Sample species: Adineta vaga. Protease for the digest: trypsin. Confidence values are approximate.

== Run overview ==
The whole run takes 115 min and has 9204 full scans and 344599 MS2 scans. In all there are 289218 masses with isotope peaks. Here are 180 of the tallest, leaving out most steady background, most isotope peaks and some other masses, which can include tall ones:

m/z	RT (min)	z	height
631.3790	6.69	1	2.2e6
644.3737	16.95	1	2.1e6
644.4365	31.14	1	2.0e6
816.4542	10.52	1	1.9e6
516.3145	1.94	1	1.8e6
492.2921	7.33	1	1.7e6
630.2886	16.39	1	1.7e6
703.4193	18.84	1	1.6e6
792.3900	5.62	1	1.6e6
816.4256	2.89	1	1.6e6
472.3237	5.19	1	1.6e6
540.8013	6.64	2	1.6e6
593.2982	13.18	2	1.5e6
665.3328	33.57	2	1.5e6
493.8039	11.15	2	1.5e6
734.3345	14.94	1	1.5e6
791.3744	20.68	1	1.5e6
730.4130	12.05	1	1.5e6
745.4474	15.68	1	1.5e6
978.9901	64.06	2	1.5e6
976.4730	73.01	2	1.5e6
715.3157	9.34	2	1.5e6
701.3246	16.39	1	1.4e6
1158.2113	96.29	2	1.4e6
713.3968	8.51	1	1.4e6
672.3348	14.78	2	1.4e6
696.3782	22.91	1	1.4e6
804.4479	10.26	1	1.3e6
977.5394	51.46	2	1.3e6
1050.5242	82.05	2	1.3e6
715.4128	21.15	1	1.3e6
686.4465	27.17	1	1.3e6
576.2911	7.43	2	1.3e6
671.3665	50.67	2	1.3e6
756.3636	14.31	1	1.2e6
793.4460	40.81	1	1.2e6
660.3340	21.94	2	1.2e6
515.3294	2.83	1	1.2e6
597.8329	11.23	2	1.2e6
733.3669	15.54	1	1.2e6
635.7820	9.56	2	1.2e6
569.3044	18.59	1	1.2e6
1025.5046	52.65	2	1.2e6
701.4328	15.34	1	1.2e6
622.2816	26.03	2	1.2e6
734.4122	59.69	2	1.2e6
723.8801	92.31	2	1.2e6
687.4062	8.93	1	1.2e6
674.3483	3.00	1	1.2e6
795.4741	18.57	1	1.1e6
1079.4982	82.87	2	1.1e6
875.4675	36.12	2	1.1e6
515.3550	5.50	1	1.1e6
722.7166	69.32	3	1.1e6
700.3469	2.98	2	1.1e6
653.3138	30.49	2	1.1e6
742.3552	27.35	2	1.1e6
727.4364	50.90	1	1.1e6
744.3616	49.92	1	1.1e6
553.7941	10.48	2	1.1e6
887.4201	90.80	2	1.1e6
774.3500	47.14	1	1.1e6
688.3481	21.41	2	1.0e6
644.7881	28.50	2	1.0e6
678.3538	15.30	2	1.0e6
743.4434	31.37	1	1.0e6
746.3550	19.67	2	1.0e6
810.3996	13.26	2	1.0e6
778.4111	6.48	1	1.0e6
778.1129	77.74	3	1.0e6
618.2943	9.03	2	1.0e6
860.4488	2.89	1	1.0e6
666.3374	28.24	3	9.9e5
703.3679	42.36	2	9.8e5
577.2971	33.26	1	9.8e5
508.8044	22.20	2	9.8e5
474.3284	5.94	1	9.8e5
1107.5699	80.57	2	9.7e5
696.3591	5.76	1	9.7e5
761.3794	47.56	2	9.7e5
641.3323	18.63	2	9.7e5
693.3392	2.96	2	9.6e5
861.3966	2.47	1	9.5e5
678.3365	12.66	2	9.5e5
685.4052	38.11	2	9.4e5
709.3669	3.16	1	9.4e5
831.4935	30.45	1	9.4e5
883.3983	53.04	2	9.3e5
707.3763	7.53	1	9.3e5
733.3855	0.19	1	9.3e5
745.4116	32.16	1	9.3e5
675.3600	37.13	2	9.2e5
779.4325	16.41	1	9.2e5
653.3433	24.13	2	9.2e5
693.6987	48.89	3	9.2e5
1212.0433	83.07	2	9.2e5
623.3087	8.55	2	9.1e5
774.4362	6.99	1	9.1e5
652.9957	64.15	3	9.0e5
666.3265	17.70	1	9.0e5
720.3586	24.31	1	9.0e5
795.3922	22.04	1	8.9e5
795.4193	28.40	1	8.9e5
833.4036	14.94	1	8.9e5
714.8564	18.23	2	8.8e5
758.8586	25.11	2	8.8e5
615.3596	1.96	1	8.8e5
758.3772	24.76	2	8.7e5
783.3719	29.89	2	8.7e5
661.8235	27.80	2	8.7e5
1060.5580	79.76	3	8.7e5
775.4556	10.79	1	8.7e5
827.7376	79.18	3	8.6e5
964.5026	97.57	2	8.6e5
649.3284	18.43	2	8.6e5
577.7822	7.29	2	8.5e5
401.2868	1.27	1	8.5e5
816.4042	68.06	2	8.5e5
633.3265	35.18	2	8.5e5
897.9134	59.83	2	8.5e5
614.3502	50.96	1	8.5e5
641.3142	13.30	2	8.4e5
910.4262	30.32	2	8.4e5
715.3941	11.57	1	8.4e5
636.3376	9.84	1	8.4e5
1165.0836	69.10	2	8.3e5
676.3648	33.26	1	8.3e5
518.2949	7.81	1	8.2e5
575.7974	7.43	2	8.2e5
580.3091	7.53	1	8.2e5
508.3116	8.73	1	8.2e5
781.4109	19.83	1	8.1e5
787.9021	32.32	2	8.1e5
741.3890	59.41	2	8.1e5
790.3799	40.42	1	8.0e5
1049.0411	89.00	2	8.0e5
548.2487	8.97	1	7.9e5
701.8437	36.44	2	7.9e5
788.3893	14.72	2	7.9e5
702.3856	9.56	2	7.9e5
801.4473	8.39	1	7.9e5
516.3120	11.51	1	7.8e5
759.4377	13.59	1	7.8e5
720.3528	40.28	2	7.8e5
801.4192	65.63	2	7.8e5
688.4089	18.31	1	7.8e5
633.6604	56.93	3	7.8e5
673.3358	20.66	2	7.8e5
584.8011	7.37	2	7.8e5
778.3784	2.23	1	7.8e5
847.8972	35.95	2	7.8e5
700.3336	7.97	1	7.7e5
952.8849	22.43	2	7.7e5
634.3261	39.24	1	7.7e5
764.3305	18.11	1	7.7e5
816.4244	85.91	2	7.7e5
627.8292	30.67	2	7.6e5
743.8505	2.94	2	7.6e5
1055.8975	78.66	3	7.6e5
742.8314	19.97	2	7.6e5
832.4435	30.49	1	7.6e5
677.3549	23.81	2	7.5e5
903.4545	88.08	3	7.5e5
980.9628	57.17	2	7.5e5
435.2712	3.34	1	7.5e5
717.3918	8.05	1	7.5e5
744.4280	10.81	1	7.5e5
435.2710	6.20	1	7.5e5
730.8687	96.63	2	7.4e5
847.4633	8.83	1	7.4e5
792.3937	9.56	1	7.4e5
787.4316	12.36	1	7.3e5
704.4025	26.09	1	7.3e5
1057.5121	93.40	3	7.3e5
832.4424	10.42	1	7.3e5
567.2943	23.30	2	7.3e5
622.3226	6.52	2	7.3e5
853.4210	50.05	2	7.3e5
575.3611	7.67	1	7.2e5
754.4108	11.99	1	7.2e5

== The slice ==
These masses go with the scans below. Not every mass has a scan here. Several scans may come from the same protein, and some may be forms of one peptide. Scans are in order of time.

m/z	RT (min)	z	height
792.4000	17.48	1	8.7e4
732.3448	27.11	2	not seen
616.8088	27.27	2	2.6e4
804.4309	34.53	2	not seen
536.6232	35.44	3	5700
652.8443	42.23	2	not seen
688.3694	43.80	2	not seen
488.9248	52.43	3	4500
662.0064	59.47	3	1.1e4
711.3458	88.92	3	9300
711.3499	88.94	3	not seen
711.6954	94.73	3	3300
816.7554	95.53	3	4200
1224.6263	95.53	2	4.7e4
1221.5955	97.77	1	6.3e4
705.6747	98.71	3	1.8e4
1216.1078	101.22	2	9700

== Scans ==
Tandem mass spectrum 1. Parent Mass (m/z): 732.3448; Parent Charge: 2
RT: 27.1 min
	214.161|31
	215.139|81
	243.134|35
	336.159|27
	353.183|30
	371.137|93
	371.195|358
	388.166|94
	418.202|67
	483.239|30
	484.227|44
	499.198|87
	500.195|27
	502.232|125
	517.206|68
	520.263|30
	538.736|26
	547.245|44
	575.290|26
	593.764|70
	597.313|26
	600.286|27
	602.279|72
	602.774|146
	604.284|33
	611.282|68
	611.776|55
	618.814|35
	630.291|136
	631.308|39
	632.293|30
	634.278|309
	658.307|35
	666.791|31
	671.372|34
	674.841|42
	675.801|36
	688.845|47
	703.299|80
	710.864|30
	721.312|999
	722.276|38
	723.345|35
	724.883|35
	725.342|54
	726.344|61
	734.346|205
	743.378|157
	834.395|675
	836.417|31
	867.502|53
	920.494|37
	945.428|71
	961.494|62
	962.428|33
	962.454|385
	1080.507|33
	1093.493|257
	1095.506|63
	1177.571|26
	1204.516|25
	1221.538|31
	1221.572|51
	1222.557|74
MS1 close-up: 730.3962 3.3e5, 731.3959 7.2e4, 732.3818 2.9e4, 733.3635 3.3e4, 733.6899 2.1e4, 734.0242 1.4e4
Candidates: {"IEQMQLSSENER": "secure"}
Source protein: Autophagy-related protein 101 (IZO911_LOCUS1525, A0A813MDJ9, Adineta steineri)
Peaks accounted for:
y_3: 418.20
y_4: 547.25
y_5: 634.28
y_6: 721.31
y_7: 834.40
y_8: 962.45
y_9: 1093.49
y_10: 1221.54
y_10^2+: 611.28
y_11^2+: 675.80
b_2: 243.13
b_3: 371.20
b_4: 502.23
b_5: 630.29
b_6: 743.38
y_6-H2O: 703.30
y_8-NH3: 945.43
y_9-NH3^2+: 538.74
y_10-NH3: 1204.52
y_10-H2O^2+: 602.28
y_10-NH3^2+: 602.77
y_11-H2O^2+: 666.79
b_3-H2O: 353.18
b_4-H2O: 484.23
b_6-NH3: 726.34
a_2: 215.14
precursor-H2O^2+: 723.35
QMQ internal: 388.17
EQMQ internal: 517.21

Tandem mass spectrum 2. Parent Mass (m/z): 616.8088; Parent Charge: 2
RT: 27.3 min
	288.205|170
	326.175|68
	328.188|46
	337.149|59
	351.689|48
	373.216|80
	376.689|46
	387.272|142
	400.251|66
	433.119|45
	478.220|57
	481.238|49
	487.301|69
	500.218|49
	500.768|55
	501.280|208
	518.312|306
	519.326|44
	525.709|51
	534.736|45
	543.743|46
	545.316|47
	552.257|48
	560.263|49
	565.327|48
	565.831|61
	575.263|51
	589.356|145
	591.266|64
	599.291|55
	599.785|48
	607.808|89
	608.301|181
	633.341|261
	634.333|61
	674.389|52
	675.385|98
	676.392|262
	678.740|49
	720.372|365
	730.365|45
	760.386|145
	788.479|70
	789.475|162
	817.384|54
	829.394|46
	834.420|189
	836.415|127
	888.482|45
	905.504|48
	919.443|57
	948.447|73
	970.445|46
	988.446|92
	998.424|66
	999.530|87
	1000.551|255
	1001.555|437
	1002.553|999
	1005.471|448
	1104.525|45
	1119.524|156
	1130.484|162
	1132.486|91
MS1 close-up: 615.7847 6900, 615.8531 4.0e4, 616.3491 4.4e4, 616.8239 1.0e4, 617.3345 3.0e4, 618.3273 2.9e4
Candidates: {"VNANNSDMVLR": "secure"}
Source protein: Uncharacterized protein (BJG266_LOCUS30778, A0A815BQS2, Adineta steineri)
Peaks accounted for:
y_2: 288.21
y_3: 387.27
y_4: 518.31
y_5: 633.34
y_6: 720.37
y_7: 834.42
y_6-H2O^2+: 351.69
y_7-NH3: 817.38
precursor-H2O^2+: 607.81
precursor-NH3^2+: 608.30

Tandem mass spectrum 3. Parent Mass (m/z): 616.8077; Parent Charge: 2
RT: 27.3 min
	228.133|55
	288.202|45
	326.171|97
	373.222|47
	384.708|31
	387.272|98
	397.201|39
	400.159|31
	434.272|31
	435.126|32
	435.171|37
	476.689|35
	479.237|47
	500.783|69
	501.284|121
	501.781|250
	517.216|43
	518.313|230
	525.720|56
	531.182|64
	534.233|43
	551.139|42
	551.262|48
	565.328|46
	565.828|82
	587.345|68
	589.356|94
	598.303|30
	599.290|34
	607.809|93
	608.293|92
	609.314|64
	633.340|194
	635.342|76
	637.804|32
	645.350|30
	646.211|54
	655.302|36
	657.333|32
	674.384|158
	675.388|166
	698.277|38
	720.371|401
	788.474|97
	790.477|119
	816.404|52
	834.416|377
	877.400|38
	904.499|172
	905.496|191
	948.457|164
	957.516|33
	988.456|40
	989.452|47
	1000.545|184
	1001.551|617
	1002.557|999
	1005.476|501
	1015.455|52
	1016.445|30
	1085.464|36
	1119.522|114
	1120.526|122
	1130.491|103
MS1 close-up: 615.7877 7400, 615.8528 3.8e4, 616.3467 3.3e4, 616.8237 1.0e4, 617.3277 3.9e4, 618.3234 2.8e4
The same precursor as scan 2 and at about the same time. The peaks in common include that scan's y_2, y_3, y_4, y_5, y_6 and y_7.
Candidates: {"VNANNSDMVLR": "secure"}
Source protein: Uncharacterized protein (BJG266_LOCUS30778, A0A815BQS2, Adineta steineri)
Peaks accounted for:
y_2: 288.20
y_3: 387.27
y_4: 518.31
y_5: 633.34
y_6: 720.37
y_7: 834.42
y_8: 948.46
y_4-NH3: 501.28
y_7-H2O: 816.40
b_7-NH3: 698.28
precursor-NH3^2+: 608.29

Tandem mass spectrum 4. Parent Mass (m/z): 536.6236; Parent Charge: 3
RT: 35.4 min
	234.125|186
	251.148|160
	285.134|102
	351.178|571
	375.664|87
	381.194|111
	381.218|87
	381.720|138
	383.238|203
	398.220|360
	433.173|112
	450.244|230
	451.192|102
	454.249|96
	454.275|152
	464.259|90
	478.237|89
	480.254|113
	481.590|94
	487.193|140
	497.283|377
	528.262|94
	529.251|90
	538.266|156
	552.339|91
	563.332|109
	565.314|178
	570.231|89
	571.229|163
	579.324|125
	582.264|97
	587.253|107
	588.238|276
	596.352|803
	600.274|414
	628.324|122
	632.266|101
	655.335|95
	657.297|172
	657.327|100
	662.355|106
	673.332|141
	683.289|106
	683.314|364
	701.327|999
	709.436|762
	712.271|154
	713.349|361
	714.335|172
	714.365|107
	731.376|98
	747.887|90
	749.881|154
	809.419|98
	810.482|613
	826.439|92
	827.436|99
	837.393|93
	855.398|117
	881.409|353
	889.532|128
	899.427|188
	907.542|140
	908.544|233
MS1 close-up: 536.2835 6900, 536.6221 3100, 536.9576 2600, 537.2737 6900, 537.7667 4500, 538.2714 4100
Candidates: {"IHFSDTPTIVNHVK": "secure"}
Source protein: Autophagy-related protein 101 (IZO911_LOCUS1525, A0A813MDJ9, Adineta steineri)
Peaks accounted for:
y_3: 383.24
y_4: 497.28
y_5: 596.35
y_6: 709.44
y_7: 810.48
y_8: 907.54
y_8^2+: 454.28
y_13^2+: 747.89
b_2: 251.15
b_3: 398.22
b_5: 600.27
b_6: 701.33
b_8: 899.43
b_13^2+: 731.38
y_4-NH3: 480.25
y_5-NH3: 579.32
y_8-H2O: 889.53
b_4-H2O^2+: 234.13
b_5-H2O: 582.26
b_6-H2O: 683.31
b_8-H2O: 881.41
b_12-NH3^2+: 673.33
HF internal: 285.13
VNH internal: 351.18
VNHV internal: 450.24
IVNH internal: 464.26
HFSD internal: 487.19

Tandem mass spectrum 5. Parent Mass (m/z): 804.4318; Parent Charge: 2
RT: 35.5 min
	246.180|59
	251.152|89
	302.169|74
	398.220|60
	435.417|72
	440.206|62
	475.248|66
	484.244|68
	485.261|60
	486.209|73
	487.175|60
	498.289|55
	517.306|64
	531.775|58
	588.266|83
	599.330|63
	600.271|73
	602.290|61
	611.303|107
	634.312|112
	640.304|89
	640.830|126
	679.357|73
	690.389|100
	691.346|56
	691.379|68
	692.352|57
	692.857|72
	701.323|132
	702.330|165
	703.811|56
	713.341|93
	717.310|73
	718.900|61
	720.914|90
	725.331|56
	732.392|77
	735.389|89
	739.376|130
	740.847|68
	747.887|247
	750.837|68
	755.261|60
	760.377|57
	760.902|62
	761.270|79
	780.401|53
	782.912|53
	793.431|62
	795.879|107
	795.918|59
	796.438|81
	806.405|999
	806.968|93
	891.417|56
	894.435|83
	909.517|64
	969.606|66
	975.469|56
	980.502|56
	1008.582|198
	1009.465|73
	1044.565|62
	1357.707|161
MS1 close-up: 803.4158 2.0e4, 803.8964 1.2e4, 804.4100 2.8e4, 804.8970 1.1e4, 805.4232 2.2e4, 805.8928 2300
Same neutral mass as scan 4, at another charge and at about the same time. The peaks in common include that scan's b_2, b_3, b_5, b_6 and y_13^2+.
Candidates: {"IHFSDTPTIVNHVK": "probable"}
Source protein: Autophagy-related protein 101 (IZO911_LOCUS1525, A0A813MDJ9, Adineta steineri)
Peaks accounted for:
y_2: 246.18
y_9: 1008.58
y_12: 1357.71
y_12^2+: 679.36
y_13^2+: 747.89
b_2: 251.15
b_3: 398.22
b_5: 600.27
b_6: 701.32
y_13-NH3^2+: 739.38
precursor-NH3^2+: 795.92

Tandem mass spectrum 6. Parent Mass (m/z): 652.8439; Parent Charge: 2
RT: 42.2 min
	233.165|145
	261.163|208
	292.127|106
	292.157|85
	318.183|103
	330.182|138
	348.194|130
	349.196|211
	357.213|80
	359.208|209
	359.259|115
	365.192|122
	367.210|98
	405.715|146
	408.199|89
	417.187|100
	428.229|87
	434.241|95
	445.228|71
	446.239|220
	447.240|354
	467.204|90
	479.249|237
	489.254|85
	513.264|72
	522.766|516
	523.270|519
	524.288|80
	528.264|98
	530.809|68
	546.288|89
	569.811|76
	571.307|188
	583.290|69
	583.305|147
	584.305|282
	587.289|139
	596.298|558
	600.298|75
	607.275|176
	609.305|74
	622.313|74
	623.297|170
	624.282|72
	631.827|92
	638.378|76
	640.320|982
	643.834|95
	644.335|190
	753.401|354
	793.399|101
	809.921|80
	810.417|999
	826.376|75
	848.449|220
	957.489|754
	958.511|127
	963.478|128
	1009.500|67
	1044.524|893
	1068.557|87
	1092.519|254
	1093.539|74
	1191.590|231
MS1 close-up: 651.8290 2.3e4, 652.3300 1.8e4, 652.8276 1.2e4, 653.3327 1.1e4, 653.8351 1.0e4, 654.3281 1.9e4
Candidates: {"IFSFGLGHSPSR": "secure"}
Source protein: Uncharacterized protein (BJG266_LOCUS30778, A0A815BQS2, Adineta steineri)
Peaks accounted for:
y_3: 359.21
y_4: 446.24
y_5: 583.29
y_6: 640.32
y_7: 753.40
y_8: 810.42
y_8^2+: 405.72
y_9: 957.49
y_9^2+: 479.25
y_10: 1044.52
y_10^2+: 522.77
y_11: 1191.59
y_11^2+: 596.30
b_2: 261.16
b_3: 348.19
y_4-H2O: 428.23
y_6-H2O: 622.31
y_6-NH3: 623.30
y_8-NH3: 793.40
y_11-H2O^2+: 587.29
b_3-H2O: 330.18
b_10-H2O^2+: 513.26
a_2: 233.17
precursor-H2O^2+: 643.83
precursor-NH3^2+: 644.34
SFG internal: 292.13
FGL internal: 318.18
GLGH internal: 365.19
y_10^2+ isotope: 523.27

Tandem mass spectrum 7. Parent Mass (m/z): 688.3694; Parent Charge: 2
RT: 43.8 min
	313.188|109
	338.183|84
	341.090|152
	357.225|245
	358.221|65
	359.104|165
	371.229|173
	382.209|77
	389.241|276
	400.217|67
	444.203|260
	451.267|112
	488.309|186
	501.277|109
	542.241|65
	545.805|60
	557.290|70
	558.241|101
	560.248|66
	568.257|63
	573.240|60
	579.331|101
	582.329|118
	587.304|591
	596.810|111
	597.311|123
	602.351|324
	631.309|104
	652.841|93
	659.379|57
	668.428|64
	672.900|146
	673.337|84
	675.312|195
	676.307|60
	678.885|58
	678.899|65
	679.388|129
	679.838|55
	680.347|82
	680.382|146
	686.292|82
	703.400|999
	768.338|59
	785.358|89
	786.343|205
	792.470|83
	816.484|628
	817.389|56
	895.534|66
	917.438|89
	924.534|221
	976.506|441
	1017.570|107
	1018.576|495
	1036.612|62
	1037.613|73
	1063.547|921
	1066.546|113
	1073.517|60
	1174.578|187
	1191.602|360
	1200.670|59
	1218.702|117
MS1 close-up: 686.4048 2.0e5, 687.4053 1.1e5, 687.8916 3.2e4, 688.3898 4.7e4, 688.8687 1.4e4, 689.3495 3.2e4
Candidates: no reliable match

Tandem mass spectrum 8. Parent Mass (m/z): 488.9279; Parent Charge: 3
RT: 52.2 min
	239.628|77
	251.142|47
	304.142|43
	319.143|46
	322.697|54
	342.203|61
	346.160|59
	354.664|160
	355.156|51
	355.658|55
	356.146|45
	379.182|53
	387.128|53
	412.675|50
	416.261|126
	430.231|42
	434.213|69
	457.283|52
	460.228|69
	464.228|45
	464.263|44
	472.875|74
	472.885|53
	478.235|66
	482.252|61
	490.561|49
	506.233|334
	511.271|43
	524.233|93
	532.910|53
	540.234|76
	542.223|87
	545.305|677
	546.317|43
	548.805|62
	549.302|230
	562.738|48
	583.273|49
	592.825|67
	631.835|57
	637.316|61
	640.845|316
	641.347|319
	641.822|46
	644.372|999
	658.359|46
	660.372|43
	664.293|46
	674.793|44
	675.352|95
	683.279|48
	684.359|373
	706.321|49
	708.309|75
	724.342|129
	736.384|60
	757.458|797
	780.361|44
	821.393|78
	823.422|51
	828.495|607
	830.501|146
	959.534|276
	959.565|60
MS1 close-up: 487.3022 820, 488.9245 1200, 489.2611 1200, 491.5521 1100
Candidates: {"PSPSHMALVELQR": "secure"}
Source protein: protein acetyllysine N-acetyltransferase (EDS130_LOCUS20791, A0A815Q255, Adineta ricciae)
Peaks accounted for:
y_3: 416.26
y_4: 545.31
y_5: 644.37
y_6: 757.46
y_7: 828.50
y_8: 959.53
y_9^2+: 548.81
y_11^2+: 640.85
y_12^2+: 684.36
b_5: 506.23
b_6^2+: 319.14
b_7: 708.31
b_7^2+: 354.66
b_8: 821.39
y_11-H2O^2+: 631.84
y_12-H2O^2+: 675.35
b_12-NH3^2+: 637.32
LVE internal: 342.20
PSHMA internal: 524.23
y_11^2+ isotope: 641.35

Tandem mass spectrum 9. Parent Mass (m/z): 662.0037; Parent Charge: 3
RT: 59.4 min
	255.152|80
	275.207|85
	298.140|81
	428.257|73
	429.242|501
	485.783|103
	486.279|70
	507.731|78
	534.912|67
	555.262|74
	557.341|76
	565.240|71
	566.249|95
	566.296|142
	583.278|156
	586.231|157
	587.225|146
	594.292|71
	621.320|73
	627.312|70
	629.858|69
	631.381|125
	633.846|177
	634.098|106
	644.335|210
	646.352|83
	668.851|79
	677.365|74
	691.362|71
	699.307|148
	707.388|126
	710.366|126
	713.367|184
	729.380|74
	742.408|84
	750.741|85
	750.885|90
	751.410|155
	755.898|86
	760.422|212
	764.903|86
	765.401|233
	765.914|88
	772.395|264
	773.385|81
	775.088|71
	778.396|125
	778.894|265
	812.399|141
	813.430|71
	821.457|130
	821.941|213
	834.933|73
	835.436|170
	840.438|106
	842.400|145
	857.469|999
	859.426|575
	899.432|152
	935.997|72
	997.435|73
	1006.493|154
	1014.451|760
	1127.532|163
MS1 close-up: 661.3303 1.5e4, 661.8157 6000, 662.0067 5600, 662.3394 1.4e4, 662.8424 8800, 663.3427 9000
Candidates: {"DSLIHFGEDLPADELK[+57.0215]K": "outside chance", "DSLIHFGEDLPAD[+57.0215]ELKK": "outside chance", "DSLIHFGEDLPADE[+57.0215]LKK": "outside chance"}
The fragments leave the site open.
Source protein: protein acetyllysine N-acetyltransferase (EDS130_LOCUS20791, A0A815Q255, Adineta ricciae), if the peptide is right
Peaks accounted for (first sequence):
y_6: 760.42
y_7: 857.47
y_8^2+: 485.78
y_13^2+: 778.40
y_14^2+: 834.93
b_4: 429.24
b_5: 566.30
b_6: 713.37
b_8: 899.43
b_9: 1014.45
b_9^2+: 507.73
b_10: 1127.53
y_6-H2O: 742.41
y_7-NH3: 840.44
y_11-H2O^2+: 627.31
b_3-H2O: 298.14
b_10-H2O^2+: 555.26

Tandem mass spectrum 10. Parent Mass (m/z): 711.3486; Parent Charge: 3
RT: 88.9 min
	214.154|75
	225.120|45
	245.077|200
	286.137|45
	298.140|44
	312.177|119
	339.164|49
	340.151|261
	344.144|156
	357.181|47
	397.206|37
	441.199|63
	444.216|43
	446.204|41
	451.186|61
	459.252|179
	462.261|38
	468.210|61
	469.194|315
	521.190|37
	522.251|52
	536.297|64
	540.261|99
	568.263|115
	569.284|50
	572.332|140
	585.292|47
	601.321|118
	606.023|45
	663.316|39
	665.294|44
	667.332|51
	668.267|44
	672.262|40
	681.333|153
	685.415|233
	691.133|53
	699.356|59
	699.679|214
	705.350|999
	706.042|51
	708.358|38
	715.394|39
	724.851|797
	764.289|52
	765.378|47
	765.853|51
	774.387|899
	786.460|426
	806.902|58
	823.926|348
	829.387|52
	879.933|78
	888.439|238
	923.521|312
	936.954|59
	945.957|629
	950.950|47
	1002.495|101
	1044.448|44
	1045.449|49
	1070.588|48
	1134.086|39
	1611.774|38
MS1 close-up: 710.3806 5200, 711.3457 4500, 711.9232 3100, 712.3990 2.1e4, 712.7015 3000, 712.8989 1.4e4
Candidates: {"QIDEVVSC[+57.0215]MFHTILFHR": "secure"}
Source protein: Autophagy-related protein 101 (IZO911_LOCUS1525, A0A813MDJ9, Adineta steineri)
Peaks accounted for:
y_2: 312.18
y_3: 459.25
y_4: 572.33
y_5: 685.42
y_6: 786.46
y_7: 923.52
y_7^2+: 462.26
y_8: 1070.59
y_9^2+: 601.32
y_10^2+: 681.33
y_11^2+: 724.85
y_12^2+: 774.39
y_13^2+: 823.93
y_14^2+: 888.44
y_15^2+: 945.96
y_16^2+: 1002.50
b_3: 357.18
b_5: 585.29
y_12-H2O^2+: 765.38
y_14-NH3^2+: 879.93
y_15-H2O^2+: 936.95
b_2-NH3: 225.12
b_3-H2O: 339.16
b_3-NH3: 340.15
b_4-H2O: 468.21
b_4-NH3: 469.19
b_5-NH3: 568.26
b_6-NH3: 667.33
b_9-H2O: 1044.45
b_9-NH3: 1045.45
b_11-NH3^2+: 665.29
a_2: 214.15
precursor-H2O^3+: 705.35
DE internal: 245.08
DEV internal: 344.14
VVSC[+57.0215] internal: 446.20

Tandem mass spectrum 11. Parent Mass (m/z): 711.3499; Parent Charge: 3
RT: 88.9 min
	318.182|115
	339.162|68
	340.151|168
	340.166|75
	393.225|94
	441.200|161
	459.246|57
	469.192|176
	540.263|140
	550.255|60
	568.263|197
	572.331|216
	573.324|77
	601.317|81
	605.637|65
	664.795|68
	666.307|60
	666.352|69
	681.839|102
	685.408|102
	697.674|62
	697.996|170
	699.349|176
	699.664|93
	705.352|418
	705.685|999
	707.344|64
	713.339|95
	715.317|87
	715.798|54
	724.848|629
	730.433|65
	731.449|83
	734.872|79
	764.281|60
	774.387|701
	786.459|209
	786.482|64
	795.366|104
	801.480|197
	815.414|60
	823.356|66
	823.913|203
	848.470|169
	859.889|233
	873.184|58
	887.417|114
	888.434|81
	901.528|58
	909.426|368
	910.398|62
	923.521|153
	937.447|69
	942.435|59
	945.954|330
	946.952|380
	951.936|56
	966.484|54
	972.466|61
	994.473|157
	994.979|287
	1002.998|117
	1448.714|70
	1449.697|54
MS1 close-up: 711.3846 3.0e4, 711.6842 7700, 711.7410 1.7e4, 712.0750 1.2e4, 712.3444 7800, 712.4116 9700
Same precursor as scan 10 and at about the same time. Recurring here: that scan's y_6, y_7, y_9^2+, y_11^2+, y_12^2+, y_13^2+, y_14^2+ and y_15^2+.
Candidates: {"QIDEVVSC[+57.0215]MFHTILFHR": "secure"}
Source protein: Autophagy-related protein 101 (IZO911_LOCUS1525, A0A813MDJ9, Adineta steineri)
Peaks accounted for:
y_3: 459.25
y_4: 572.33
y_5: 685.41
y_6: 786.46
y_7: 923.52
y_9^2+: 601.32
y_11: 1448.71
y_11^2+: 724.85
y_12^2+: 774.39
y_13^2+: 823.91
y_14^2+: 888.43
y_15^2+: 945.95
y_13-NH3^2+: 815.41
y_15-NH3^2+: 937.45
b_3-H2O: 339.16
b_3-NH3: 340.15
b_4-NH3: 469.19
b_5-NH3: 568.26
b_6-H2O: 666.35
b_11-H2O^2+: 664.80
b_12-H2O^2+: 715.32
b_12-NH3^2+: 715.80
precursor-H2O^3+: 705.35
precursor-NH3^3+: 705.69

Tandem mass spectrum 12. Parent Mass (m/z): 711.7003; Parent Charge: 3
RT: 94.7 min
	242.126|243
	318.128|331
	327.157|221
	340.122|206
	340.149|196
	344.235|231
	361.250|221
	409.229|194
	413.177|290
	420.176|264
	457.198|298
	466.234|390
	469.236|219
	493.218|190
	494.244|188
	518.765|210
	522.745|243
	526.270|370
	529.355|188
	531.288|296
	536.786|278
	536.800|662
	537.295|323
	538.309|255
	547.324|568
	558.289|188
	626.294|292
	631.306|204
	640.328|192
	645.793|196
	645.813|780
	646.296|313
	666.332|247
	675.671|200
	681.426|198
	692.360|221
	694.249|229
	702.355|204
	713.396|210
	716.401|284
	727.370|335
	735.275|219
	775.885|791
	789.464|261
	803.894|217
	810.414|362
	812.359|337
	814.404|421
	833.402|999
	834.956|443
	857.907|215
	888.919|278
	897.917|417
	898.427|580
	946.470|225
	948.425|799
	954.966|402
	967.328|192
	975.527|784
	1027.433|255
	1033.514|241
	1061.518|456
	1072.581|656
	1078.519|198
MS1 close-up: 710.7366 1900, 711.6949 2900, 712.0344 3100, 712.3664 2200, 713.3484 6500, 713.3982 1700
Candidates: {"WMFKPEEIPWEIWTIK": "secure"}
Source protein: Autophagy-related protein 101 (IZO911_LOCUS1525, A0A813MDJ9, Adineta steineri)
Peaks accounted for:
y_3: 361.25
y_4: 547.32
y_6: 789.46
y_7: 975.53
y_8: 1072.58
y_8^2+: 536.80
y_13^2+: 834.96
b_2: 318.13
b_7: 948.43
b_8: 1061.52
b_8-NH3^2+: 522.75
a_8: 1033.51
EIPW internal: 526.27

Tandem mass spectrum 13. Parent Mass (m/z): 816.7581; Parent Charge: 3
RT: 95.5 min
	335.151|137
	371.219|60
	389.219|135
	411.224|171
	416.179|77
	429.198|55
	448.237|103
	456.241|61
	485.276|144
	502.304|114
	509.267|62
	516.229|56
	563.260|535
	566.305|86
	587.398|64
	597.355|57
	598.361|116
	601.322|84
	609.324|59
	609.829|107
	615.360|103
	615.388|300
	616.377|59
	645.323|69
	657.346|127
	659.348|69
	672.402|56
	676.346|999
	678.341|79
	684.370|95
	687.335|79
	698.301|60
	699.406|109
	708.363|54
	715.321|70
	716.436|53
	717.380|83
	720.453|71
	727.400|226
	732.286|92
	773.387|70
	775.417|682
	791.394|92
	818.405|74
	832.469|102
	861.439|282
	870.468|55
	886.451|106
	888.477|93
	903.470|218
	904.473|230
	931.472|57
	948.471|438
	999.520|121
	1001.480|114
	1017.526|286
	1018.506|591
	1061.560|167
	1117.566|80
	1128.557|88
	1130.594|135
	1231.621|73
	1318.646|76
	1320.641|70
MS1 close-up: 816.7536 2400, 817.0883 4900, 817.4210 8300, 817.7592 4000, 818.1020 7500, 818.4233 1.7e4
Candidates: {"QIFLLTDGEISNVDQVLDLC[+57.0215]R": "secure"}
Source protein: Uncharacterized protein (BJG266_LOCUS30778, A0A815BQS2, Adineta steineri)
Peaks accounted for:
y_2: 335.15
y_3: 448.24
y_4: 563.26
y_5: 676.35
y_6: 775.42
y_7: 903.47
y_8: 1018.51
y_9: 1117.57
y_10: 1231.62
y_11: 1318.65
b_3: 389.22
b_4: 502.30
b_5: 615.39
b_6: 716.44
b_8: 888.48
b_9: 1017.53
y_7-NH3: 886.45
y_8-NH3: 1001.48
b_4-NH3: 485.28
b_5-NH3: 598.36
b_6-NH3: 699.41
b_8-H2O: 870.47
b_9-H2O: 999.52
SNVD internal: 416.18
y_7 isotope: 904.47

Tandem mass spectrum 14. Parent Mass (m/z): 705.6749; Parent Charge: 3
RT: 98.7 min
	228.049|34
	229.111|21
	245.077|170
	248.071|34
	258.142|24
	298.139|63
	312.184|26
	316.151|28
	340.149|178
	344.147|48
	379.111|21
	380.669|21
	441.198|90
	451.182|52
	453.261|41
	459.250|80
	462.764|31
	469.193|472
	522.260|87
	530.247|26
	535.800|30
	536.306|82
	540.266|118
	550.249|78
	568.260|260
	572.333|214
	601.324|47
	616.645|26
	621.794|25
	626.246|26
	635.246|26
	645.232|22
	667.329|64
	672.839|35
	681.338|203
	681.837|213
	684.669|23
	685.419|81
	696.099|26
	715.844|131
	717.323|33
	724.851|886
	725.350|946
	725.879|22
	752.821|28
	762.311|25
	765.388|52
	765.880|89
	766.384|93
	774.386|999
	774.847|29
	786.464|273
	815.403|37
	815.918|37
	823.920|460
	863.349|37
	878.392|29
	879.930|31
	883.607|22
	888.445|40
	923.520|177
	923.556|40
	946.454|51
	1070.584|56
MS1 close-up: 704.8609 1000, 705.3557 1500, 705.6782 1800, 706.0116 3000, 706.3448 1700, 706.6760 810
Relative to scan 10, this peptide measures about 17.02 Da lighter. Recurring here: scan 10's y_7, y_8, y_9^2+, y_10^2+, y_11^2+, y_12^2+, y_13^2+ and y_14^2+. Shifted by that mass: that scan's b_5 to 568.26.
Candidates: {"[-17.0265]-QIDEVVSC[+57.0215]MFHTILFHR": "secure"}
Source protein: Autophagy-related protein 101 (IZO911_LOCUS1525, A0A813MDJ9, Adineta steineri)
Peaks accounted for:
y_2: 312.18
y_3: 459.25
y_4: 572.33
y_5: 685.42
y_6: 786.46
y_7: 923.52
y_8: 1070.58
y_8^2+: 535.80
y_9^2+: 601.32
y_10^2+: 681.34
y_11^2+: 724.85
y_12^2+: 774.39
y_13^2+: 823.92
y_14^2+: 888.45
b_3: 340.15
b_4: 469.19
b_5: 568.26
b_6: 667.33
y_7-H2O^2+: 453.26
y_11-H2O^2+: 715.84
y_12-H2O^2+: 765.39
y_12-NH3^2+: 765.88
y_13-NH3^2+: 815.40
y_14-NH3^2+: 879.93
b_4-H2O: 451.18
b_5-H2O: 550.25
a_4: 441.20
a_5: 540.27
DE internal: 245.08
SC[+57.0215] internal: 248.07
DEV internal: 344.15
SC[+57.0215]M internal: 379.11
y_10^2+ isotope: 681.84
y_11^2+ isotope: 725.35
y_12-NH3^2+ isotope: 766.38

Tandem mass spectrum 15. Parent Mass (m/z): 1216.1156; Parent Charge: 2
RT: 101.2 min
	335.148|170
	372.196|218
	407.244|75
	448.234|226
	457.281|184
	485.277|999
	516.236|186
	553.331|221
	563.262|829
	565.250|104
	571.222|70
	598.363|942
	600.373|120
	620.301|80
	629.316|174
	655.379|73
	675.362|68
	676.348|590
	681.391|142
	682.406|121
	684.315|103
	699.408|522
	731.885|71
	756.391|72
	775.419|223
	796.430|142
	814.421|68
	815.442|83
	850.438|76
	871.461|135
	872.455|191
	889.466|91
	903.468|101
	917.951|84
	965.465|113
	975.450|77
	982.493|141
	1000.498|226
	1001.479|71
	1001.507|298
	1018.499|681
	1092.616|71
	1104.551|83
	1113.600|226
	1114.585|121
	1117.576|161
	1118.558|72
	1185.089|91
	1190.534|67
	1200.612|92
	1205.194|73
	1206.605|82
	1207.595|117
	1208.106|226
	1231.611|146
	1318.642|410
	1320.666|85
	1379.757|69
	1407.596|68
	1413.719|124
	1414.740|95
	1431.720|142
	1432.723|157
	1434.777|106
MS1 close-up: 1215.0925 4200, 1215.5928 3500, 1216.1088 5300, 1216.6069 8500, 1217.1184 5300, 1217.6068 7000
Relative to scan 13, the neutral mass is about 17.04 Da lighter. Shared peaks include that scan's y_4, y_5, y_6, y_7, y_8, y_9, y_10 and y_11. Shifted by that mass: that scan's b_4 to 485.28, b_5 to 598.36, b_6 to 699.41, b_8 to 871.46, b_9 to 1000.50.
Candidates: {"[-17.0265]-QIFLLTDGEISNVDQVLDLC[+57.0215]R": "secure"}
Source protein: Uncharacterized protein (BJG266_LOCUS30778, A0A815BQS2, Adineta steineri)
Peaks accounted for:
y_2: 335.15
y_3: 448.23
y_4: 563.26
y_5: 676.35
y_6: 775.42
y_7: 903.47
y_8: 1018.50
y_9: 1117.58
y_10: 1231.61
y_11: 1318.64
y_12: 1431.72
b_3: 372.20
b_4: 485.28
b_5: 598.36
b_6: 699.41
b_7: 814.42
b_8: 871.46
b_9: 1000.50
b_10: 1113.60
b_11: 1200.61
b_13: 1413.72
y_8-NH3: 1001.48
y_17-NH3^2+: 965.47
b_6-H2O: 681.39
b_7-H2O: 796.43
b_9-H2O: 982.49
a_4: 457.28
precursor-NH3^2+: 1207.60
precursor-NH3^2+ isotope: 1208.11
y_12 isotope: 1432.72

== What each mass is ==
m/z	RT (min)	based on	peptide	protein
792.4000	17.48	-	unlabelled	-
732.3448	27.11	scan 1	IEQMQLSSENER	Autophagy-related protein 101 (A0A813MDJ9)
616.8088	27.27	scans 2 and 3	VNANNSDMVLR	Uncharacterized protein (A0A815BQS2)
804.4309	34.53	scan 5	IHFSDTPTIVNHVK	Autophagy-related protein 101 (A0A813MDJ9)
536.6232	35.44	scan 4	IHFSDTPTIVNHVK	Autophagy-related protein 101 (A0A813MDJ9)
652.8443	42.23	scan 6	IFSFGLGHSPSR	Uncharacterized protein (A0A815BQS2)
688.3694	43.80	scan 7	unlabelled	-
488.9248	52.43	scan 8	PSPSHMALVELQR	protein acetyllysine N-acetyltransferase (A0A815Q255)
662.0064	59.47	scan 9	DSLIHFGEDLPADELK[+57.0215]K (only a guess)	protein acetyllysine N-acetyltransferase (A0A815Q255), if the peptide is right
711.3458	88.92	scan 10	QIDEVVSC[+57.0215]MFHTILFHR	Autophagy-related protein 101 (A0A813MDJ9)
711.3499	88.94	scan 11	QIDEVVSC[+57.0215]MFHTILFHR	Autophagy-related protein 101 (A0A813MDJ9)
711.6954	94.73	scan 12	WMFKPEEIPWEIWTIK	Autophagy-related protein 101 (A0A813MDJ9)
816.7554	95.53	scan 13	QIFLLTDGEISNVDQVLDLC[+57.0215]R	Uncharacterized protein (A0A815BQS2)
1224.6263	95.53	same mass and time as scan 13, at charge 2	QIFLLTDGEISNVDQVLDLC[+57.0215]R	Uncharacterized protein (A0A815BQS2)
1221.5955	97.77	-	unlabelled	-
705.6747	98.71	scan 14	[-17.0265]-QIDEVVSC[+57.0215]MFHTILFHR	Autophagy-related protein 101 (A0A813MDJ9)
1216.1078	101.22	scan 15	[-17.0265]-QIFLLTDGEISNVDQVLDLC[+57.0215]R	Uncharacterized protein (A0A815BQS2)

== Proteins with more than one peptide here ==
- Scans 1, 4, 5, 10, 11, 12 and 14: 4 peptides of Autophagy-related protein 101 (IZO911_LOCUS1525, A0A813MDJ9, Adineta steineri). These scans cover residues 16-32, 110-137 and 192-205 of its 216 residues.
- Scans 2, 3, 6, 13 and 15: 3 peptides of Uncharacterized protein (BJG266_LOCUS30778, A0A815BQS2, Adineta steineri). These scans cover residues 376-396, 404-415 and 606-616 of its 825 residues.